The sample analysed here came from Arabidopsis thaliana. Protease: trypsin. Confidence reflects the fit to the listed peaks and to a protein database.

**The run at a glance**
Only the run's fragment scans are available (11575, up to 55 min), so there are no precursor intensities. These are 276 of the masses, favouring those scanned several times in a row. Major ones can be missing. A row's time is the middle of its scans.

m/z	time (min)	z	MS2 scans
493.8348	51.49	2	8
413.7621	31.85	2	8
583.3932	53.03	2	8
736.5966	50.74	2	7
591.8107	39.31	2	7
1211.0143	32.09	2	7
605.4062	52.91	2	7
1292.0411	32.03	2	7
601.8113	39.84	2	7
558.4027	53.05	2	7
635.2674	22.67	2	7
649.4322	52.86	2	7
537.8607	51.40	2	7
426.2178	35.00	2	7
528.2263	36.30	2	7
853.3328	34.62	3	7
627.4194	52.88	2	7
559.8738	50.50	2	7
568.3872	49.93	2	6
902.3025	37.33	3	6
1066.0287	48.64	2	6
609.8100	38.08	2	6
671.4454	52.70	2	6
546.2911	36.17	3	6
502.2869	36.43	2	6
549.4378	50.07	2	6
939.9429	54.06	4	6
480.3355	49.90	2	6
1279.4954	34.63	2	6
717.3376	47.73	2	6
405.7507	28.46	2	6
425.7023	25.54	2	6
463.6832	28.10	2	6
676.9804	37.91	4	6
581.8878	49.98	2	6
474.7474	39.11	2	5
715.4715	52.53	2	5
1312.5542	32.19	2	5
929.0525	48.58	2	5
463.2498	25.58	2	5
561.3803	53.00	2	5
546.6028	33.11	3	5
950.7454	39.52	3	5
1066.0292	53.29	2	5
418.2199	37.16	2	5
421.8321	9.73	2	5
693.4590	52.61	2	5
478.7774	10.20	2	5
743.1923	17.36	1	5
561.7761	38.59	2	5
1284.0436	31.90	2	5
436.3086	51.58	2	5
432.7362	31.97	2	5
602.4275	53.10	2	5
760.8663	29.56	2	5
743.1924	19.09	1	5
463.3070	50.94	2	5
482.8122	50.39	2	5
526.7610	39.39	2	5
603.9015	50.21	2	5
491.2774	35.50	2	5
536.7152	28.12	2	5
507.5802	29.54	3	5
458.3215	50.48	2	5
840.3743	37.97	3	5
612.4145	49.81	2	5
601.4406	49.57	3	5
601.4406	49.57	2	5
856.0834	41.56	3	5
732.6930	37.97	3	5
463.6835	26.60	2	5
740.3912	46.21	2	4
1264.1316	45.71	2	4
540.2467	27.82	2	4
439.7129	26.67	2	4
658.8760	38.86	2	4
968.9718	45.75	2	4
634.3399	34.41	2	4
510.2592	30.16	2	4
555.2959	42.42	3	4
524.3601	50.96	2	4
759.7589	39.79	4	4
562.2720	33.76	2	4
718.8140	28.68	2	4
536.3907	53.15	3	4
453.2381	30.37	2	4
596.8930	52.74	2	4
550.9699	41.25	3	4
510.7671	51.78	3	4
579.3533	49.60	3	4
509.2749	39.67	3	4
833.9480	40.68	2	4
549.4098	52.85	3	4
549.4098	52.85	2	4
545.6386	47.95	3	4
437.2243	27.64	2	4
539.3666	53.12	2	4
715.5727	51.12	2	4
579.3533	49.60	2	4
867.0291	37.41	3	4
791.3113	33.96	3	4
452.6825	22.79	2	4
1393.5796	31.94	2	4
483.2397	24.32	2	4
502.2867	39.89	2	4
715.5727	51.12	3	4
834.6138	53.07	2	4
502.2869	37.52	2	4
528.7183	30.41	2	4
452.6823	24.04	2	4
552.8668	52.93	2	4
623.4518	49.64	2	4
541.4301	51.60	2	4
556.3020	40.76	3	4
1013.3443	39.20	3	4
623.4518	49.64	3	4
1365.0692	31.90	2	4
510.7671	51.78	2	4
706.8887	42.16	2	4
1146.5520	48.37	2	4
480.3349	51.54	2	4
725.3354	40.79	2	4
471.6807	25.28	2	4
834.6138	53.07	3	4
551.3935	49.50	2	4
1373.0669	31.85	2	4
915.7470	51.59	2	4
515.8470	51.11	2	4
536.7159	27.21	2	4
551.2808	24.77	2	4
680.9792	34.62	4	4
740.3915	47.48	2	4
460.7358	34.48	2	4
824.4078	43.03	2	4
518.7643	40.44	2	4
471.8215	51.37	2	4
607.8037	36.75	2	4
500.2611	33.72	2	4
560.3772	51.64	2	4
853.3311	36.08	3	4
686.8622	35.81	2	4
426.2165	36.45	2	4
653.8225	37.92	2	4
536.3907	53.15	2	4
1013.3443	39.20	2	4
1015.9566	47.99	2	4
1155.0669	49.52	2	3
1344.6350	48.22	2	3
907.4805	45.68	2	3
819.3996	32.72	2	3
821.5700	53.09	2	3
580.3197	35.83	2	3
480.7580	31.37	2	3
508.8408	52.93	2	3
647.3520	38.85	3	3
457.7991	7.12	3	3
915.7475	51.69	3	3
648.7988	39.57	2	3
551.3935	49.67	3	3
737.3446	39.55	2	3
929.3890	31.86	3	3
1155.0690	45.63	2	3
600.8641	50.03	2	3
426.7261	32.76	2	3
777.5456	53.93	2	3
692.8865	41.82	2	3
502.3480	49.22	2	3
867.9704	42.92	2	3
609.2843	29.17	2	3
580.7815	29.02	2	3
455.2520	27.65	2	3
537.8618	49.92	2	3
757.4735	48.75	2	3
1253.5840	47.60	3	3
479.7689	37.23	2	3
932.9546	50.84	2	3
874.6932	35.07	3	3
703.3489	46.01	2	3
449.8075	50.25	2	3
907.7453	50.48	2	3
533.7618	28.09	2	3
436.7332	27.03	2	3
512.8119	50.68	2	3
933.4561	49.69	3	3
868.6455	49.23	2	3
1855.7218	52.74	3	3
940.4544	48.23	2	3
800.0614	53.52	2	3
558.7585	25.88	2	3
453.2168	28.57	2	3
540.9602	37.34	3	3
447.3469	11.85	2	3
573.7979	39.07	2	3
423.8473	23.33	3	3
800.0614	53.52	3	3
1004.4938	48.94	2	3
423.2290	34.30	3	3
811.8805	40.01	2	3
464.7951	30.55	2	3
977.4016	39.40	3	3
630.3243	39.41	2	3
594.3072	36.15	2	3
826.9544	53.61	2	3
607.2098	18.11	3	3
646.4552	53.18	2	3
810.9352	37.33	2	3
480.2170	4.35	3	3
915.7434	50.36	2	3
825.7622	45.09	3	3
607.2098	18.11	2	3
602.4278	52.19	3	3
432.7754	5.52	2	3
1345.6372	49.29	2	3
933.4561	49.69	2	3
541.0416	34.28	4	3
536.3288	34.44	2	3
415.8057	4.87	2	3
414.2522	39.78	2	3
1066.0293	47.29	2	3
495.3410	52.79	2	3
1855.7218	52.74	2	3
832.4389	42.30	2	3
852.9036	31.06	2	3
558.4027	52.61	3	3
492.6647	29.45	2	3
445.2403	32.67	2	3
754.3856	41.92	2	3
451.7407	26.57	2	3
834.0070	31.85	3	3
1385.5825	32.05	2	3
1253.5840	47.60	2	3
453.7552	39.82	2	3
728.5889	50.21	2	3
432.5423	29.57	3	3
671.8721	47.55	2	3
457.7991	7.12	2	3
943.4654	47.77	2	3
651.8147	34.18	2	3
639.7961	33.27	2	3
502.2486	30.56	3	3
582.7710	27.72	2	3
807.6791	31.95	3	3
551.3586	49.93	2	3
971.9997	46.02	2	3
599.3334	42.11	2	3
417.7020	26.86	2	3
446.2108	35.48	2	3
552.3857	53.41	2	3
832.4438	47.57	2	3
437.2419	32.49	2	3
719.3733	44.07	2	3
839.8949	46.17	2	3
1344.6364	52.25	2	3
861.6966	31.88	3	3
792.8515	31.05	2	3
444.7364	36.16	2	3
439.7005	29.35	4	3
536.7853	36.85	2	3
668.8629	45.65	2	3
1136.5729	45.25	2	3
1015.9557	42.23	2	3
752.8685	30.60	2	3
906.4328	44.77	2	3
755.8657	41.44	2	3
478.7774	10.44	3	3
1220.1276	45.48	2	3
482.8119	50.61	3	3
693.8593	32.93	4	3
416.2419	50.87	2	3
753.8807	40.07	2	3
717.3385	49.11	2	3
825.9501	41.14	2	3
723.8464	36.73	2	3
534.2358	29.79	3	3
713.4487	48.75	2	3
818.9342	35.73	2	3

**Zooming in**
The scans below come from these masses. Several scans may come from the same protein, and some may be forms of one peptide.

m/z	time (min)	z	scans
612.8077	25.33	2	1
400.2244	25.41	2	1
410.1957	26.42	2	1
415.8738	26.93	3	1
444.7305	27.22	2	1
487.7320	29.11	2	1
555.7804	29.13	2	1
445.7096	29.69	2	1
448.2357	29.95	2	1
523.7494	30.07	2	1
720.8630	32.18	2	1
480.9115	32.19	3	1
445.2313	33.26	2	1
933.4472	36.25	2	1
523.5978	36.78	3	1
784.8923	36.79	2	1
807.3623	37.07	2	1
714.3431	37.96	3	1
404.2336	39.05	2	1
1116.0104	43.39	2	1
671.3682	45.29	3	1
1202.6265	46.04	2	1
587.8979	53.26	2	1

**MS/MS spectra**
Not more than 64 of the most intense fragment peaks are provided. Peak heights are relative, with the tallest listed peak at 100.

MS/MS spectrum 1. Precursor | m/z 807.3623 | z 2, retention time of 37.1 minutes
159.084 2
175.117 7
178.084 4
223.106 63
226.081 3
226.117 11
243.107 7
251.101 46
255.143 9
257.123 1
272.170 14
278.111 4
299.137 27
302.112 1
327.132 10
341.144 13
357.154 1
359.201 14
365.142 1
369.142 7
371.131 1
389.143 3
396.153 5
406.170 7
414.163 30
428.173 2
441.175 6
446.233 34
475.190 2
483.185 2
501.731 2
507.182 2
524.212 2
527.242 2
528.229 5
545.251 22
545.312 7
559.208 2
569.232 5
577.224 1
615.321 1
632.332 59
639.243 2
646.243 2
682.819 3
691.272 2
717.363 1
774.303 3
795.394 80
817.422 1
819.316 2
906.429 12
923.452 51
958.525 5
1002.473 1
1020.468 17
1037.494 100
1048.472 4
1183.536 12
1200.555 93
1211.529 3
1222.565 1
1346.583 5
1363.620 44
Annotated peaks:
mz,ion
175.12,y(1) +R
272.17,y(2) +P
359.20,y(3) +S
446.23,y(4) +S
632.33,y(6) +SV
795.39,y(7) +Y
923.45,y(8) +Q
1037.49,y(9) +N
1200.56,y(10) +Y
1363.62,y(11) +Y
251.10,b(2) +SY
414.16,b(3) +Y
577.22,b(4) +Y
691.27,b(5) +N
255.14,y(2)-NH3
906.43,y(8)-NH3
1020.47,y(9)-NH3
1183.54,y(10)-NH3
1346.58,y(11)-NH3
396.15,b(3)-H2O
223.11,a(2)
243.11,internal NQ
278.11,internal YN
299.14,internal YY-CO
327.13,internal YY
406.17,internal YNQ
441.18,internal YYN
569.23,internal YYNQ
Assignment: SYYYNQYSVSSPR - very high
Source protein: FCS-Like Zinc finger 1 (FLZ1, Q9FGQ9)

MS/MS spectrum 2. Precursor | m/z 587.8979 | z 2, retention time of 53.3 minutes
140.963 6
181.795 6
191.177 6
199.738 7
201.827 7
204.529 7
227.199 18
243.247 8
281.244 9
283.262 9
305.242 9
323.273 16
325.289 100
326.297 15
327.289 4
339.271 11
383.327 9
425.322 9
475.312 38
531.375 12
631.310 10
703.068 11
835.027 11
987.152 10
Annotated peaks: no assignments
Assignment: no peptide assigned

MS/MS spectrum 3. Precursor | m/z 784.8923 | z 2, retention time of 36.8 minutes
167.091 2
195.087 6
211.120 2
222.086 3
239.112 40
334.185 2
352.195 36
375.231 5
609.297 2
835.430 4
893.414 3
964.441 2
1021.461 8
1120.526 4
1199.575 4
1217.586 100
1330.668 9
Annotated peaks:
mz,ion
375.23,y(3) +ISR
893.41,y(8)
964.44,y(9) +A
1021.46,y(10) +G
1120.53,y(11) +V
1217.59,y(12) +P
609.30,y(12)^2
1330.67,y(13) +I
239.11,b(2) +TH
352.20,b(3) +I
1199.58,y(12)-H2O
334.19,b(3)-H2O
211.12,a(2)
Assignment: THIPVGAASMNDISR - very high
Source protein: Flowering time control protein FCA (C24_LOCUS18204, A0A5S9XUY3)

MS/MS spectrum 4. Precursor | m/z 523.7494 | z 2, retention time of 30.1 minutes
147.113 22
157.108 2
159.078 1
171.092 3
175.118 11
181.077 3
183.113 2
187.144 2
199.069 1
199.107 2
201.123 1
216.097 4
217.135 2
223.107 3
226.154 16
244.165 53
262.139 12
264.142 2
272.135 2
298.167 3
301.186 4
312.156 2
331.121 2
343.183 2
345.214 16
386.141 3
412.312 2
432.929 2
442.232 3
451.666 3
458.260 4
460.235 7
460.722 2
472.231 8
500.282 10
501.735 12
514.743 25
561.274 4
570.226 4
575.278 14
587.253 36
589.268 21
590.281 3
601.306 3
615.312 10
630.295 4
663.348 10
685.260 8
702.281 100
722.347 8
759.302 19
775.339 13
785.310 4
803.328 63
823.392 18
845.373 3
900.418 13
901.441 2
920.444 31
Annotated peaks:
mz,ion
147.11,y(1) +K
244.17,y(2) +P
345.21,y(3) +T
460.24,y(4) +D
575.28,y(5) +D
343.18,b(2) +RW
472.23,b(3) +E
587.25,b(4) +D
702.28,b(5) +D
803.33,b(6) +T
226.15,y(2)-H2O
442.23,y(4)-H2O
570.23,b(4)-NH3
685.26,b(5)-NH3
785.31,b(6)-H2O
775.34,a(6)
514.74,precursor-H2O^2
199.11,internal TP
Assignment: RWEDDTPK - very high
Source protein: Flowering time control protein FCA (C24_LOCUS18204, A0A5S9XUY3)

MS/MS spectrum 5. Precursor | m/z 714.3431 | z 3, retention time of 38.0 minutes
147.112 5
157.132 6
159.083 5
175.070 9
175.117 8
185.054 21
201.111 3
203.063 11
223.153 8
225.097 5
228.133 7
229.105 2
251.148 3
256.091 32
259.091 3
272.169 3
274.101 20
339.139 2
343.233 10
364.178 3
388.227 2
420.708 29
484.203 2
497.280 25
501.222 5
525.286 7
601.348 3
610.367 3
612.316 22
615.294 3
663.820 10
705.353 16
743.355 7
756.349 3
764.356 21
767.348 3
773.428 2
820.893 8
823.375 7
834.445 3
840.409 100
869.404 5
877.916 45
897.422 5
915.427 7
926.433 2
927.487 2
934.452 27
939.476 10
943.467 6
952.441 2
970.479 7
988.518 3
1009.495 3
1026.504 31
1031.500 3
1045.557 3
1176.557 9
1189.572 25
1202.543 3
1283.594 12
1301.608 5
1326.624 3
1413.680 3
Annotated peaks:
mz,ion
175.12,y(1) +R
388.23,y(3) +VN
525.29,y(4) +H
612.32,y(5) +S
743.36,y(6) +M
840.41,y(7) +P
420.71,y(7)^2
939.48,y(8) +V
1026.50,y(9) +S
1189.57,y(10) +Y
1326.62,y(11) +H
663.82,y(11)^2
764.36,y(13)^2 +NS
820.89,y(14)^2 +I
877.92,y(15)^2 +N
934.45,y(16)^2 +L
203.06,b(2) +DS
274.10,b(3) +A
501.22,b(5) +LN
952.44,b(9)
1202.54,b(11) +YS
1301.61,b(12) +V
823.38,y(7)-NH3
869.40,y(15)-NH3^2
185.05,b(2)-H2O
256.09,b(3)-H2O
484.20,b(5)-NH3
1283.59,b(12)-H2O
756.35,b(14)-H2O^2
175.07,a(2)
225.10,internal SH
228.13,internal LN
339.14,internal NSH
Assignment: DSALNINSHYSVPMSHVNR - very high
Source protein: a variant or close relative of Zinc finger CCCH domain-containing protein 4 (At1g07360, Q9LNV5)

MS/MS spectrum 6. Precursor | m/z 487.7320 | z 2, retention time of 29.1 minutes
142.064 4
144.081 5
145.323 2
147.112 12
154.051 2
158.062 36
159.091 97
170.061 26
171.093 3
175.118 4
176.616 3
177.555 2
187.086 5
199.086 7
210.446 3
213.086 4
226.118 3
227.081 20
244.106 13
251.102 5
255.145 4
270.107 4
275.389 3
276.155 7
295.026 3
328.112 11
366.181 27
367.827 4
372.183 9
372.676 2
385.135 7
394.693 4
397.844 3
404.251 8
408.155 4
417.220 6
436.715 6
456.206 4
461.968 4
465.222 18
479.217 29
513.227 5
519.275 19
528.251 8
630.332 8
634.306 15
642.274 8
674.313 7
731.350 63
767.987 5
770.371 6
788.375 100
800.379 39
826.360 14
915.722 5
Annotated peaks:
mz,ion
147.11,y(1) +K
276.16,y(2) +E
404.25,y(3) +K
519.28,y(4) +D
634.31,y(5) +D
731.35,y(6) +P
366.18,y(6)^2
788.38,y(7) +G
394.69,y(7)^2
244.11,b(2) +WG
770.37,y(7)-H2O
479.22,precursor-NH3^2
213.09,internal PD
270.11,internal GPD
328.11,internal PDD
385.14,internal GPDD
456.21,internal PDDK
159.09,W immonium
Assignment: WGPDDKEK - very high
Source protein: GYF domain-containing protein (At1g24300, F4I983)

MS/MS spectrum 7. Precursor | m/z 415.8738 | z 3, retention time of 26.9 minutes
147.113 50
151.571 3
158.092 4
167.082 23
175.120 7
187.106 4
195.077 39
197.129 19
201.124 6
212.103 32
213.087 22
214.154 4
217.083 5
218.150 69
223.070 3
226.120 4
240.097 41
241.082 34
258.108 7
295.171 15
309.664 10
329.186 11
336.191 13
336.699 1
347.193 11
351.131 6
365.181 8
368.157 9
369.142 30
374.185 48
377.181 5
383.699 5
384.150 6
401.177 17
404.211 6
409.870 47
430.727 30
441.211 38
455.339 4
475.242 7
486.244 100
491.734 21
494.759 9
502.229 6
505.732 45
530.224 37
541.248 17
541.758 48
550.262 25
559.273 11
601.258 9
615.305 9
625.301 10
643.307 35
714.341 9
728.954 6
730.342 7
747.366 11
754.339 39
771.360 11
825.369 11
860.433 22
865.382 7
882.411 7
Annotated peaks:
mz,ion
147.11,y(1) +K
218.15,y(2) +A
347.19,y(3) +E
309.66,y(5)^2 +RD
747.37,y(6) +E
374.19,y(6)^2
430.73,y(7)^2 +I
494.76,y(8)^2 +Q
559.27,y(9)^2 +E
258.11,b(2) +QE
201.12,y(2)-NH3
329.19,y(3)-H2O
730.34,y(6)-NH3
365.18,y(6)-H2O^2
486.24,y(8)-NH3^2
240.10,b(2)-H2O
241.08,b(2)-NH3
368.16,b(3)-H2O
369.14,b(3)-NH3
383.70,b(6)-H2O^2
441.21,b(7)-H2O^2
505.73,b(8)-H2O^2
541.25,b(9)-H2O^2
409.87,precursor-H2O^3
401.18,internal ERD
530.22,internal ERDE
Assignment: QEQIERDEAK - very high
Source protein: FCS-Like Zinc finger 1 (FLZ1, Q9FGQ9)

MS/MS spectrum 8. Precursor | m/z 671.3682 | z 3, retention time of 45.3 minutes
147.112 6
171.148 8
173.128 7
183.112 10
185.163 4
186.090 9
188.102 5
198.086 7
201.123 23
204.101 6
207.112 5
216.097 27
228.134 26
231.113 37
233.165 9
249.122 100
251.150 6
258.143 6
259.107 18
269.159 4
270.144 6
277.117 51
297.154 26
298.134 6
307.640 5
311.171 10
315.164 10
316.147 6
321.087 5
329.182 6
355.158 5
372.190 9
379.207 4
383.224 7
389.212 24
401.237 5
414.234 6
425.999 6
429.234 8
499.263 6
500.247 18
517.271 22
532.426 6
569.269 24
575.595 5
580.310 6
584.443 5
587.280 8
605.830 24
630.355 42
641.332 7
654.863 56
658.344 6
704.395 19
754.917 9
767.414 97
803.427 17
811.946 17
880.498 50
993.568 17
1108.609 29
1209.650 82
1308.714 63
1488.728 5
Annotated peaks:
mz,ion
147.11,y(1) +K
389.21,y(3) +NQ
517.27,y(4) +Q
630.36,y(5) +L
767.41,y(6) +H
880.50,y(7) +I
993.57,y(8) +I
1108.61,y(9) +D
1209.65,y(10) +T
1308.71,y(11) +V
654.86,y(11)^2
704.40,y(12)^2 +V
754.92,y(13)^2 +T
811.95,y(14)^2 +N
277.12,b(2) +EF
803.43,b(7)
258.14,y(2)-NH3
499.26,y(4)-H2O
500.25,y(4)-NH3
259.11,b(2)-H2O
372.19,b(3)-H2O
587.28,b(5)-H2O
249.12,a(2)
173.13,internal TV-CO
183.11,internal TV-H2O
188.10,internal NT-CO
198.09,internal NT-H2O
201.12,internal TV
216.10,internal NT
228.13,internal LN
251.15,internal IH
297.15,internal NTV-H2O
311.17,internal LNT-H2O
315.16,internal NTV
316.15,internal VTD
329.18,internal LNT
379.21,internal HLQ
401.24,internal TVVT
414.23,internal NTVV
429.23,internal VTDI
Assignment: EFLNTVVTDIIHLQNQK - high
Source protein: ABC transporter F family member 3 (ABCF3, Q8H0V6)

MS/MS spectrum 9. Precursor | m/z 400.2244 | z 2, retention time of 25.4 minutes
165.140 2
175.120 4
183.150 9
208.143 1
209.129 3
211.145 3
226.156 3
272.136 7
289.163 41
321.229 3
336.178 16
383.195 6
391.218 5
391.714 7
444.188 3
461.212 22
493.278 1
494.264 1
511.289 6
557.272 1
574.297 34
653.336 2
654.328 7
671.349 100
Annotated peaks:
mz,ion
175.12,y(1) +R
289.16,y(2) +N
461.21,y(4) +GD
574.30,y(5) +L
671.35,y(6) +P
336.18,y(6)^2
226.16,b(2) +KP
511.29,b(5) +LGD
272.14,y(2)-NH3
444.19,y(4)-NH3
557.27,y(5)-NH3
653.34,y(6)-H2O
654.33,y(6)-NH3
208.14,b(2)-H2O
209.13,b(2)-NH3
321.23,b(3)-H2O
493.28,b(5)-H2O
494.26,b(5)-NH3
391.22,precursor-H2O^2
391.71,precursor-NH3^2
183.15,internal PL-CO
211.15,internal PL
383.20,internal PLGD
Assignment: KPLGDNR - very high
Source protein: FCS-Like Zinc finger 1 (FLZ1, Q9FGQ9)

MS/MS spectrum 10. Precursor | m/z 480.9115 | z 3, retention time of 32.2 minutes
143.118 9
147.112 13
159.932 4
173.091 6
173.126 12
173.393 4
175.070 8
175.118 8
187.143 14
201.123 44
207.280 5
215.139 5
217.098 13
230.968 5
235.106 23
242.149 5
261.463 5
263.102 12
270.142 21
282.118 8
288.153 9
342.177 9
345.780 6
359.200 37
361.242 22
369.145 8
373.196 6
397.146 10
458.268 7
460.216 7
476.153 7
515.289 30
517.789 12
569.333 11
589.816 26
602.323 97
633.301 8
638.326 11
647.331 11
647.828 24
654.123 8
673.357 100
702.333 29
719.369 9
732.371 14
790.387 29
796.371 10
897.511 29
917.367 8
Annotated peaks:
mz,ion
147.11,y(1) +K
361.24,y(3) +TL
569.33,y(5) +AH
897.51,y(8) +SQL
517.79,y(9)^2 +H
589.82,y(11)^2 +SG
647.33,y(12)^2 +D
263.10,b(2) +FD
638.33,y(12)-H2O^2
235.11,a(2)
282.12,internal SGH
397.15,internal DSGH
Assignment: FDSGHSQLAHTLK - very high
Source protein: Enhancer of mRNA-decapping protein 4 (VCS, Q9LTT8)

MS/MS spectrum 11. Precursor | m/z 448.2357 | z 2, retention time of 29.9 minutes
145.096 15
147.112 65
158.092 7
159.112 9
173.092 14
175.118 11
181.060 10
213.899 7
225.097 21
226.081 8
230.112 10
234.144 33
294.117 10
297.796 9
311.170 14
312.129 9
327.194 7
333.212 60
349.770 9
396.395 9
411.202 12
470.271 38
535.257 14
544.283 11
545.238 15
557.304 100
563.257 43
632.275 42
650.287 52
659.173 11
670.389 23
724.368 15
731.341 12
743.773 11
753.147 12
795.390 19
Annotated peaks:
mz,ion
147.11,y(1) +K
333.21,y(3) +SV
470.27,y(4) +H
557.30,y(5) +S
670.39,y(6) +L
226.08,b(2) +[Gln->pyro-Glu]-QN
563.26,b(5) +LSH
650.29,b(6) +S
545.24,b(5)-H2O
632.28,b(6)-H2O
731.34,b(7)-H2O
311.17,a(3)
535.26,a(5)
225.10,internal SH
294.12,internal SHS-H2O
312.13,internal SHS
Assignment: [Gln->pyro-Glu]-QNLSHSVK - very high
Source protein: FCS-Like Zinc finger 1 (FLZ1, Q9FGQ9)

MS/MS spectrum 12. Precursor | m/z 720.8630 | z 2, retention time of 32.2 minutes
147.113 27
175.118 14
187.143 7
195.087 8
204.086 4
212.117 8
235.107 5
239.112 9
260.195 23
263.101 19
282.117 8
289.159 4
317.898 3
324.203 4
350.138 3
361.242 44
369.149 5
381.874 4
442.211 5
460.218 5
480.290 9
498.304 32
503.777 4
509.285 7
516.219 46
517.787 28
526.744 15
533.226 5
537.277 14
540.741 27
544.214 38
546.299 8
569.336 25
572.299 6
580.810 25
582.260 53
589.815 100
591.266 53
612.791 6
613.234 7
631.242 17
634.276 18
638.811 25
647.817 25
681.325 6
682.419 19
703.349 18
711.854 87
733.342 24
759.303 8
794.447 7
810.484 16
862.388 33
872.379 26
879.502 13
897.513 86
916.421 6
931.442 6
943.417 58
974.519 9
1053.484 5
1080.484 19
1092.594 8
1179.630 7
The same neutral mass as scan 10, in a different charge state and at about the same time. Shared peaks include that scan's b(2), y(1), y(3), y(5), y(8), y(9)^2 and y(11)^2.
Annotated peaks:
mz,ion
147.11,y(1) +K
260.20,y(2) +L
361.24,y(3) +T
498.30,y(4) +H
569.34,y(5) +A
682.42,y(6) +L
810.48,y(7) +Q
897.51,y(8) +S
517.79,y(9)^2 +H
546.30,y(10)^2 +G
589.82,y(11)^2 +S
263.10,b(2) +FD
350.14,b(3) +S
544.21,b(5) +GH
631.24,b(6) +S
759.30,b(7) +Q
872.38,b(8) +L
943.42,b(9) +A
1080.48,b(10) +H
540.74,b(10)^2
591.27,b(11)^2 +T
647.82,b(12)^2 +L
480.29,y(4)-H2O
879.50,y(8)-H2O
509.29,y(9)-NH3^2
580.81,y(11)-H2O^2
613.23,b(6)-H2O
582.26,b(11)-H2O^2
638.81,b(12)-H2O^2
235.11,a(2)
516.22,a(5)
711.85,precursor-H2O^2
195.09,internal GH
239.11,internal HT
282.12,internal SGH
369.15,internal SGHS
Assignment: FDSGHSQLAHTLK - very high
Source protein: Enhancer of mRNA-decapping protein 4 (VCS, Q9LTT8)
Apparently also in the isolation window: MGDSSVEVTDENR (2+, m/z 719.81): y(1) 175.12, y(2) 289.16, y(4) 533.23, y(5) 634.28, y(6) 733.34, y(7) 862.39

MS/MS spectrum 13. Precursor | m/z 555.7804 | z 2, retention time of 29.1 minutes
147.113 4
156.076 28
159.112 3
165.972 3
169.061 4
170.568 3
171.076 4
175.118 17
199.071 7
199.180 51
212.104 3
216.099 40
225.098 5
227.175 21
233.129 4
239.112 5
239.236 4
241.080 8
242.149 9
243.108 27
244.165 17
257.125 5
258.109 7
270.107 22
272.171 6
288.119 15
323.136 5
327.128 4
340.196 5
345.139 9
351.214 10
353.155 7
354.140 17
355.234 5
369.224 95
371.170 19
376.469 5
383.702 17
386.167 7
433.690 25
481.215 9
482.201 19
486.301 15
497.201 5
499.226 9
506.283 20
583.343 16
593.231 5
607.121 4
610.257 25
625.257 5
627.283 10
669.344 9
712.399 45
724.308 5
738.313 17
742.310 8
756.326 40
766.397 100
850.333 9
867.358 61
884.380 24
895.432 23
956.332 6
Annotated peaks:
mz,ion
156.08,y(1) +H
243.11,y(2) +S
371.17,y(3) +Q
499.23,y(4) +Q
627.28,y(5) +Q
756.33,y(6) +E
884.38,y(7) +Q
227.18,b(2) +LL
355.23,b(3) +Q
225.10,y(2)-H2O
353.16,y(3)-H2O
354.14,y(3)-NH3
481.22,y(4)-H2O
482.20,y(4)-NH3
610.26,y(5)-NH3
738.31,y(6)-H2O
867.36,y(7)-NH3
433.69,y(7)-H2O^2
199.18,a(2)
216.10,internal QS
242.15,internal LQ
257.13,internal QQ
258.11,internal QE
386.17,internal QEQ
Assignment: LLQEQQQSH - very high
Source protein: GYF domain-containing protein (At1g24300, F4I983)

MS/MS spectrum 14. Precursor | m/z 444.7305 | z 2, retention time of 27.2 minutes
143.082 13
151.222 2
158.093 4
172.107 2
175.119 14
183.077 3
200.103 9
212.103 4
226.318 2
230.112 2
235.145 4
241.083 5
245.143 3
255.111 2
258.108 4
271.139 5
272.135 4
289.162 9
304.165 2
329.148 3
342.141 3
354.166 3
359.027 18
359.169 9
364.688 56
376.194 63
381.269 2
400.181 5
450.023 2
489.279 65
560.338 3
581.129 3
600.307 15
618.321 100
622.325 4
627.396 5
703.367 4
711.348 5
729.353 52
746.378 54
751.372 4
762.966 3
Annotated peaks:
mz,ion
175.12,y(1) +R
289.16,y(2) +N
376.19,y(3) +S
489.28,y(4) +L
245.14,y(4)^2
618.32,y(5) +E
746.38,y(6) +Q
143.08,b(2) +AA
271.14,b(3) +Q
400.18,b(4) +E
600.31,b(6) +LS
158.09,y(1)-NH3
272.14,y(2)-NH3
359.17,y(3)-NH3
729.35,y(6)-NH3
364.69,y(6)-H2O^2
172.11,internal AQ-CO
200.10,internal AQ
230.11,internal QE-CO
258.11,internal QE
329.15,internal AQE
Assignment: AAQELSNR - very high
Source protein: Zinc finger CCCH domain-containing protein 4 (At1g07360, Q9LNV5)

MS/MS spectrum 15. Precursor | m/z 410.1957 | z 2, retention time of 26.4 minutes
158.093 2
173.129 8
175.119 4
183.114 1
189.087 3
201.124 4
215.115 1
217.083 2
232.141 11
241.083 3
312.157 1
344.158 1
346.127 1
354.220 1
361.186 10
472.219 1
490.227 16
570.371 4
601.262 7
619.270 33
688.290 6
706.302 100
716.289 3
Annotated peaks:
mz,ion
175.12,y(1) +R
232.14,y(2) +G
361.19,y(3) +E
490.23,y(4) +E
619.27,y(5) +E
706.30,y(6) +S
201.12,b(2) +IS
158.09,y(1)-NH3
215.12,y(2)-NH3
344.16,y(3)-NH3
472.22,y(4)-H2O
601.26,y(5)-H2O
688.29,y(6)-H2O
183.11,b(2)-H2O
312.16,b(3)-H2O
173.13,a(2)
189.09,internal SE-CO
217.08,internal SE
346.13,internal SEE
Assignment: ISEEEGR - very high
Source protein: Chaperone DnaJ-domain superfamily protein (At5g22080, Q9C580)

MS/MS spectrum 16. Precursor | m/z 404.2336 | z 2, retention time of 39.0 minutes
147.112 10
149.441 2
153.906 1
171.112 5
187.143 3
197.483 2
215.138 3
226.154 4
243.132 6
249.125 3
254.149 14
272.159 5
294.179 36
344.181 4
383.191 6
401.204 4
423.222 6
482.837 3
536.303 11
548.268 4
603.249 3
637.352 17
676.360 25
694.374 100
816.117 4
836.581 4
Annotated peaks:
mz,ion
147.11,y(1) +K
294.18,y(2) +F
423.22,y(3) +E
536.30,y(4) +L
637.35,y(5) +T
694.37,y(6) +G
171.11,b(2) +IG
272.16,b(3) +T
676.36,y(6)-H2O
254.15,b(3)-H2O
187.14,internal TL-CO
215.14,internal TL
243.13,internal LE
344.18,internal TLE
Assignment: IGTLEFK - very high
Source protein: Flowering time control protein FCA (C24_LOCUS18204, A0A5S9XUY3)

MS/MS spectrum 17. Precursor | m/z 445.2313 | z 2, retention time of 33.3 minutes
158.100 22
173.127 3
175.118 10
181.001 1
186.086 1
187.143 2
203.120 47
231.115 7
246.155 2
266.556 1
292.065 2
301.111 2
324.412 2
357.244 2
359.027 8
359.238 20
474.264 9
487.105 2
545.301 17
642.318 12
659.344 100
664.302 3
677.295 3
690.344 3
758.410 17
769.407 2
Annotated peaks:
mz,ion
175.12,y(1) +R
246.16,y(2) +A
359.24,y(3) +L
474.26,y(4) +D
545.30,y(5) +A
659.34,y(6) +N
758.41,y(7) +V
231.12,b(2) +MV
642.32,y(6)-NH3
203.12,a(2)
186.09,internal NA
301.11,internal NAD
Assignment: MVNADLAR - very high
Source protein: Large ribosomal subunit protein uL4z (RPL4A, Q9SF40) (or a close relative)

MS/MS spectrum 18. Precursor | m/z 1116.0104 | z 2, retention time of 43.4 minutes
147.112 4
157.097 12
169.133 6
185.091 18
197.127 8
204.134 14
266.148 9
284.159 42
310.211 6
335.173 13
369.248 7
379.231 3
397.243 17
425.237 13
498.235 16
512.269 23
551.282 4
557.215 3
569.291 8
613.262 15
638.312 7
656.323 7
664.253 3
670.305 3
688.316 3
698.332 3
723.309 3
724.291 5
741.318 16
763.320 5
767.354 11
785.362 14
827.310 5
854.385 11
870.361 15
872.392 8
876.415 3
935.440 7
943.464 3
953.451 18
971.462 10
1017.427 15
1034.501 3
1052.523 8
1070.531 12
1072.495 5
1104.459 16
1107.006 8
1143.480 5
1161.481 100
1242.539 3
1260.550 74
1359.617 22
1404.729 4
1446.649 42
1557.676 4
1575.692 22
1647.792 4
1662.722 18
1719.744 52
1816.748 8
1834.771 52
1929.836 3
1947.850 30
Annotated peaks:
mz,ion
147.11,y(1) +K
204.13,y(2) +G
335.17,y(3) +M
498.24,y(4) +Y
613.26,y(5) +D
741.32,y(6) +Q
870.36,y(7) +E
1017.43,y(8) +F
1104.46,y(9) +S
1161.48,y(10) +G
1260.55,y(11) +V
1359.62,y(12) +V
1446.65,y(13) +S
1575.69,y(14) +E
1662.72,y(15) +S
1719.74,y(16) +G
1834.77,y(17) +D
1947.85,y(18) +L
1072.50,y(20)^2 +PV
185.09,b(2) +SP
284.16,b(3) +V
397.24,b(4) +L
512.27,b(5) +D
569.29,b(6) +G
656.32,b(7) +S
785.36,b(8) +E
872.39,b(9) +S
971.46,b(10) +V
1070.53,b(11) +V
723.31,y(6)-H2O
724.29,y(6)-NH3
1143.48,y(10)-H2O
1242.54,y(11)-H2O
1557.68,y(14)-H2O
1816.75,y(17)-H2O
1929.84,y(18)-H2O
266.15,b(3)-H2O
379.23,b(4)-H2O
551.28,b(6)-H2O
638.31,b(7)-H2O
767.35,b(8)-H2O
854.39,b(9)-H2O
953.45,b(10)-H2O
1052.52,b(11)-H2O
157.10,a(2)
369.25,a(4)
943.46,a(10)
1107.01,precursor-H2O^2
169.13,internal PV-CO
197.13,internal PV
310.21,internal PVL
425.24,internal PVLD
Assignment: SPVLDGSESVVGSFEQDYMGK - very high
Source protein: GYF domain-containing protein (At1g24300, F4I983)

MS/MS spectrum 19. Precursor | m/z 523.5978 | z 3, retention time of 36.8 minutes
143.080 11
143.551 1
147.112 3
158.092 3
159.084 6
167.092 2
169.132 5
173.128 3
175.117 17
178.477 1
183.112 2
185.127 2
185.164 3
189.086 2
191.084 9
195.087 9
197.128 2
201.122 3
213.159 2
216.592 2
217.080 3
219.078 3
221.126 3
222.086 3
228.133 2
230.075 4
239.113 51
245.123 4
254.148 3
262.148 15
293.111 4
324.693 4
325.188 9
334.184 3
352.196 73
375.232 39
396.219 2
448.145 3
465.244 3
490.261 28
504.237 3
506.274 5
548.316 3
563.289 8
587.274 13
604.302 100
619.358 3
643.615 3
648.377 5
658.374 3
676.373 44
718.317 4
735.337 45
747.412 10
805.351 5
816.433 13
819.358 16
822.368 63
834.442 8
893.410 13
Same neutral mass as scan 3, in a different charge state and at about the same time. Recurring here: that scan's b(2), b(3), y(3) and y(8).
Annotated peaks:
mz,ion
175.12,y(1) +R
262.15,y(2) +S
375.23,y(3) +I
490.26,y(4) +D
604.30,y(5) +N
735.34,y(6) +M
822.37,y(7) +S
893.41,y(8) +A
239.11,b(2) +TH
352.20,b(3) +I
548.32,b(5) +PV
676.37,b(7) +GA
747.41,b(8) +A
834.44,b(9) +S
158.09,y(1)-NH3
245.12,y(2)-NH3
587.27,y(5)-NH3
718.32,y(6)-NH3
805.35,y(7)-NH3
334.18,b(3)-H2O
816.43,b(9)-H2O
648.38,a(7)
143.08,internal AA
169.13,internal PV-CO
173.13,internal IS-CO
183.11,internal IS-H2O
191.08,internal SM-CO
197.13,internal PV
201.12,internal IS
219.08,internal SM
228.13,internal VGA
230.08,internal ND
254.15,internal PVG
396.22,internal PVGAA
448.15,internal SMND
Assignment: THIPVGAASMNDISR - very high
Source protein: Flowering time control protein FCA (C24_LOCUS18204, A0A5S9XUY3)

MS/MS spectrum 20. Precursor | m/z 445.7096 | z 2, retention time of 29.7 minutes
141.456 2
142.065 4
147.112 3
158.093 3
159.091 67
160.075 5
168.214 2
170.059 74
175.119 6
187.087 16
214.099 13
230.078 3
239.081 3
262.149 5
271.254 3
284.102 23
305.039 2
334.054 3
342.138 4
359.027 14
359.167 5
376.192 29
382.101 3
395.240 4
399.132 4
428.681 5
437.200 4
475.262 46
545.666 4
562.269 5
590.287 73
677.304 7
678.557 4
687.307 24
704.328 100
Annotated peaks:
mz,ion
175.12,y(1) +R
262.15,y(2) +S
376.19,y(3) +N
475.26,y(4) +V
590.29,y(5) +D
704.33,y(6) +N
158.09,y(1)-NH3
359.17,y(3)-NH3
687.31,y(6)-NH3
284.10,b(2)-NH3
399.13,b(3)-NH3
437.20,precursor-NH3^2
230.08,internal ND
159.09,W immonium
Assignment: WNDVNSR - very high
Source protein: GYF domain-containing protein (At1g24300, F4I983)

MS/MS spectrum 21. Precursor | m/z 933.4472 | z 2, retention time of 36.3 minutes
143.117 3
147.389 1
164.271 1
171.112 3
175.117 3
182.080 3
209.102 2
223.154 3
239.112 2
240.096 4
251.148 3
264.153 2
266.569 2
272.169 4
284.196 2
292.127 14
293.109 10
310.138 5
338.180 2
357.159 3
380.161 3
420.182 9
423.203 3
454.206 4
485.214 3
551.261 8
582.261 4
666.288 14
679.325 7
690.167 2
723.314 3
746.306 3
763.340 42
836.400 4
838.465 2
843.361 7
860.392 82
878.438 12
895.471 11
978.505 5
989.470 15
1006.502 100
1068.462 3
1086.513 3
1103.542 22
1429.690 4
Annotated peaks:
mz,ion
182.08,y(1) +Y
310.14,y(2) +Q
666.29,y(5) +PMQ
763.34,y(6) +P
860.39,y(7) +P
171.11,b(2) +AV
284.20,b(3) +I
878.44,b(8)
1006.50,b(9) +Q
1103.54,b(10) +P
292.13,y(2)-H2O
293.11,y(2)-NH3
420.18,y(3)-H2O
746.31,y(6)-NH3
843.36,y(7)-NH3
989.47,b(9)-NH3
143.12,a(2)
978.51,a(9)
357.16,internal PMQ
423.20,internal PPPM
454.21,internal PPMQ
485.21,internal PMQQ
551.26,internal PPPMQ
Assignment: AVISQQHNQPPPMQQY - very high
Source protein: Zinc finger CCCH domain-containing protein 4 (At1g07360, Q9LNV5)

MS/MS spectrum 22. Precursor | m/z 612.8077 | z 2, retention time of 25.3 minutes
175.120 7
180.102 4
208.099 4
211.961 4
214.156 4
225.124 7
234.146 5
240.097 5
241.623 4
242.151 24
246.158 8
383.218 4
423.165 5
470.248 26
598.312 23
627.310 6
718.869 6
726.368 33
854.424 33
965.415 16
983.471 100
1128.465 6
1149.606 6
Annotated peaks:
mz,ion
175.12,y(1) +R
246.16,y(2) +A
383.22,y(3) +H
470.25,y(4) +S
598.31,y(5) +Q
726.37,y(6) +Q
854.42,y(7) +Q
983.47,y(8) +E
242.15,b(2) +LQ
627.31,b(5) +EQQ
225.12,b(2)-NH3
214.16,a(2)
Assignment: LQEQQQSHAR - very high
Source protein: GYF domain-containing protein (At1g24300, F4I983)

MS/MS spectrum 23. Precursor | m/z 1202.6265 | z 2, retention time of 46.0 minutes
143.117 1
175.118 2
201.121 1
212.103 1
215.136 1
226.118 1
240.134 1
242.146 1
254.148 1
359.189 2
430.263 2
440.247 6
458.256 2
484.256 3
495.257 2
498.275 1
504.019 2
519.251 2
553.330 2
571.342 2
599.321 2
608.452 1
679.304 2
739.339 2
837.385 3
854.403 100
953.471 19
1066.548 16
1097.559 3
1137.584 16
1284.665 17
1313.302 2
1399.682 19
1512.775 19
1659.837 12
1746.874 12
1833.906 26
Annotated peaks:
mz,ion
175.12,y(1) +R
484.26,y(4) +AHT
854.40,y(8)
953.47,y(9) +V
1066.55,y(10) +L
1137.58,y(11) +A
1284.67,y(12) +F
1399.68,y(13) +D
1512.78,y(14) +L
1659.84,y(15) +F
1746.87,y(16) +S
1833.91,y(17) +S
215.14,b(2) +LT
359.19,b(4) +GS
458.26,b(5) +V
571.34,b(6) +I
739.34,y(7)-H2O
837.39,y(8)-NH3
254.15,b(3)-H2O
440.25,b(5)-H2O
553.33,b(6)-H2O
430.26,a(5)
201.12,internal IS
Assignment: LTGSVISSFLDFALVPGSEAHTR - very high
Source protein: 26S proteasome non-ATPase regulatory subunit 3 homolog B (RPN3B, Q9LQR8)

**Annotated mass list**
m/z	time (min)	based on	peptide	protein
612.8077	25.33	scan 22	LQEQQQSHAR	GYF domain-containing protein (F4I983)
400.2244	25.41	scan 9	KPLGDNR	FLZ1
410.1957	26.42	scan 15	ISEEEGR	Chaperone DnaJ-domain superfamily protein (Q9C580)
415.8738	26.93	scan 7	QEQIERDEAK	FLZ1
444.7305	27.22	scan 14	AAQELSNR	At1g07360
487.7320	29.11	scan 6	WGPDDKEK	GYF domain-containing protein (F4I983)
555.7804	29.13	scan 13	LLQEQQQSH	GYF domain-containing protein (F4I983)
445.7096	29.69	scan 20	WNDVNSR	GYF domain-containing protein (F4I983)
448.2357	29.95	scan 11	[Gln->pyro-Glu]-QNLSHSVK	FLZ1
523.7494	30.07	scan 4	RWEDDTPK	Flowering time control protein FCA (A0A5S9XUY3)
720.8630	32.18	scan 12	FDSGHSQLAHTLK	VCS
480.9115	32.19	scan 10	FDSGHSQLAHTLK	VCS
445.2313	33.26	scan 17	MVNADLAR	RPL4A (or a close relative)
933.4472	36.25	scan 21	AVISQQHNQPPPMQQY	At1g07360
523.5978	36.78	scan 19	THIPVGAASMNDISR	Flowering time control protein FCA (A0A5S9XUY3)
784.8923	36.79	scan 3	THIPVGAASMNDISR	Flowering time control protein FCA (A0A5S9XUY3)
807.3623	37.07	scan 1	SYYYNQYSVSSPR	FLZ1
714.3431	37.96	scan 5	DSALNINSHYSVPMSHVNR	a variant or close relative of At1g07360
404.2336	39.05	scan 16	IGTLEFK	Flowering time control protein FCA (A0A5S9XUY3)
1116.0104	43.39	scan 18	SPVLDGSESVVGSFEQDYMGK	GYF domain-containing protein (F4I983)
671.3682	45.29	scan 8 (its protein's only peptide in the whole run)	EFLNTVVTDIIHLQNQK	ABCF3 (rests on one peptide)
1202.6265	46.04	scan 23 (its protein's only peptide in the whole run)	LTGSVISSFLDFALVPGSEAHTR	RPN3B (rests on one peptide)
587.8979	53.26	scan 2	no label	-

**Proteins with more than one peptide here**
- Scans 1, 7, 9 and 11: 4 peptides of FCS-Like Zinc finger 1 (FLZ1, Q9FGQ9). These scans cover residues 66-78, 106-112, 130-139 and 143-150 of its 177 residues.
- Scans 3, 4, 16 and 19: 3 peptides of Flowering time control protein FCA (C24_LOCUS18204, A0A5S9XUY3). These scans cover residues 107-114, 332-338 and 842-856 of its 873 residues.
- Scans 5, 14 and 21: 3 peptides of Zinc finger CCCH domain-containing protein 4 (At1g07360, Q9LNV5) or of its close relatives.
- Scans 6, 13, 18, 20 and 22: 5 peptides of GYF domain-containing protein (At1g24300, F4I983). These scans cover residues 136-142, 158-165, 437-457 and 836-846 of its 1495 residues.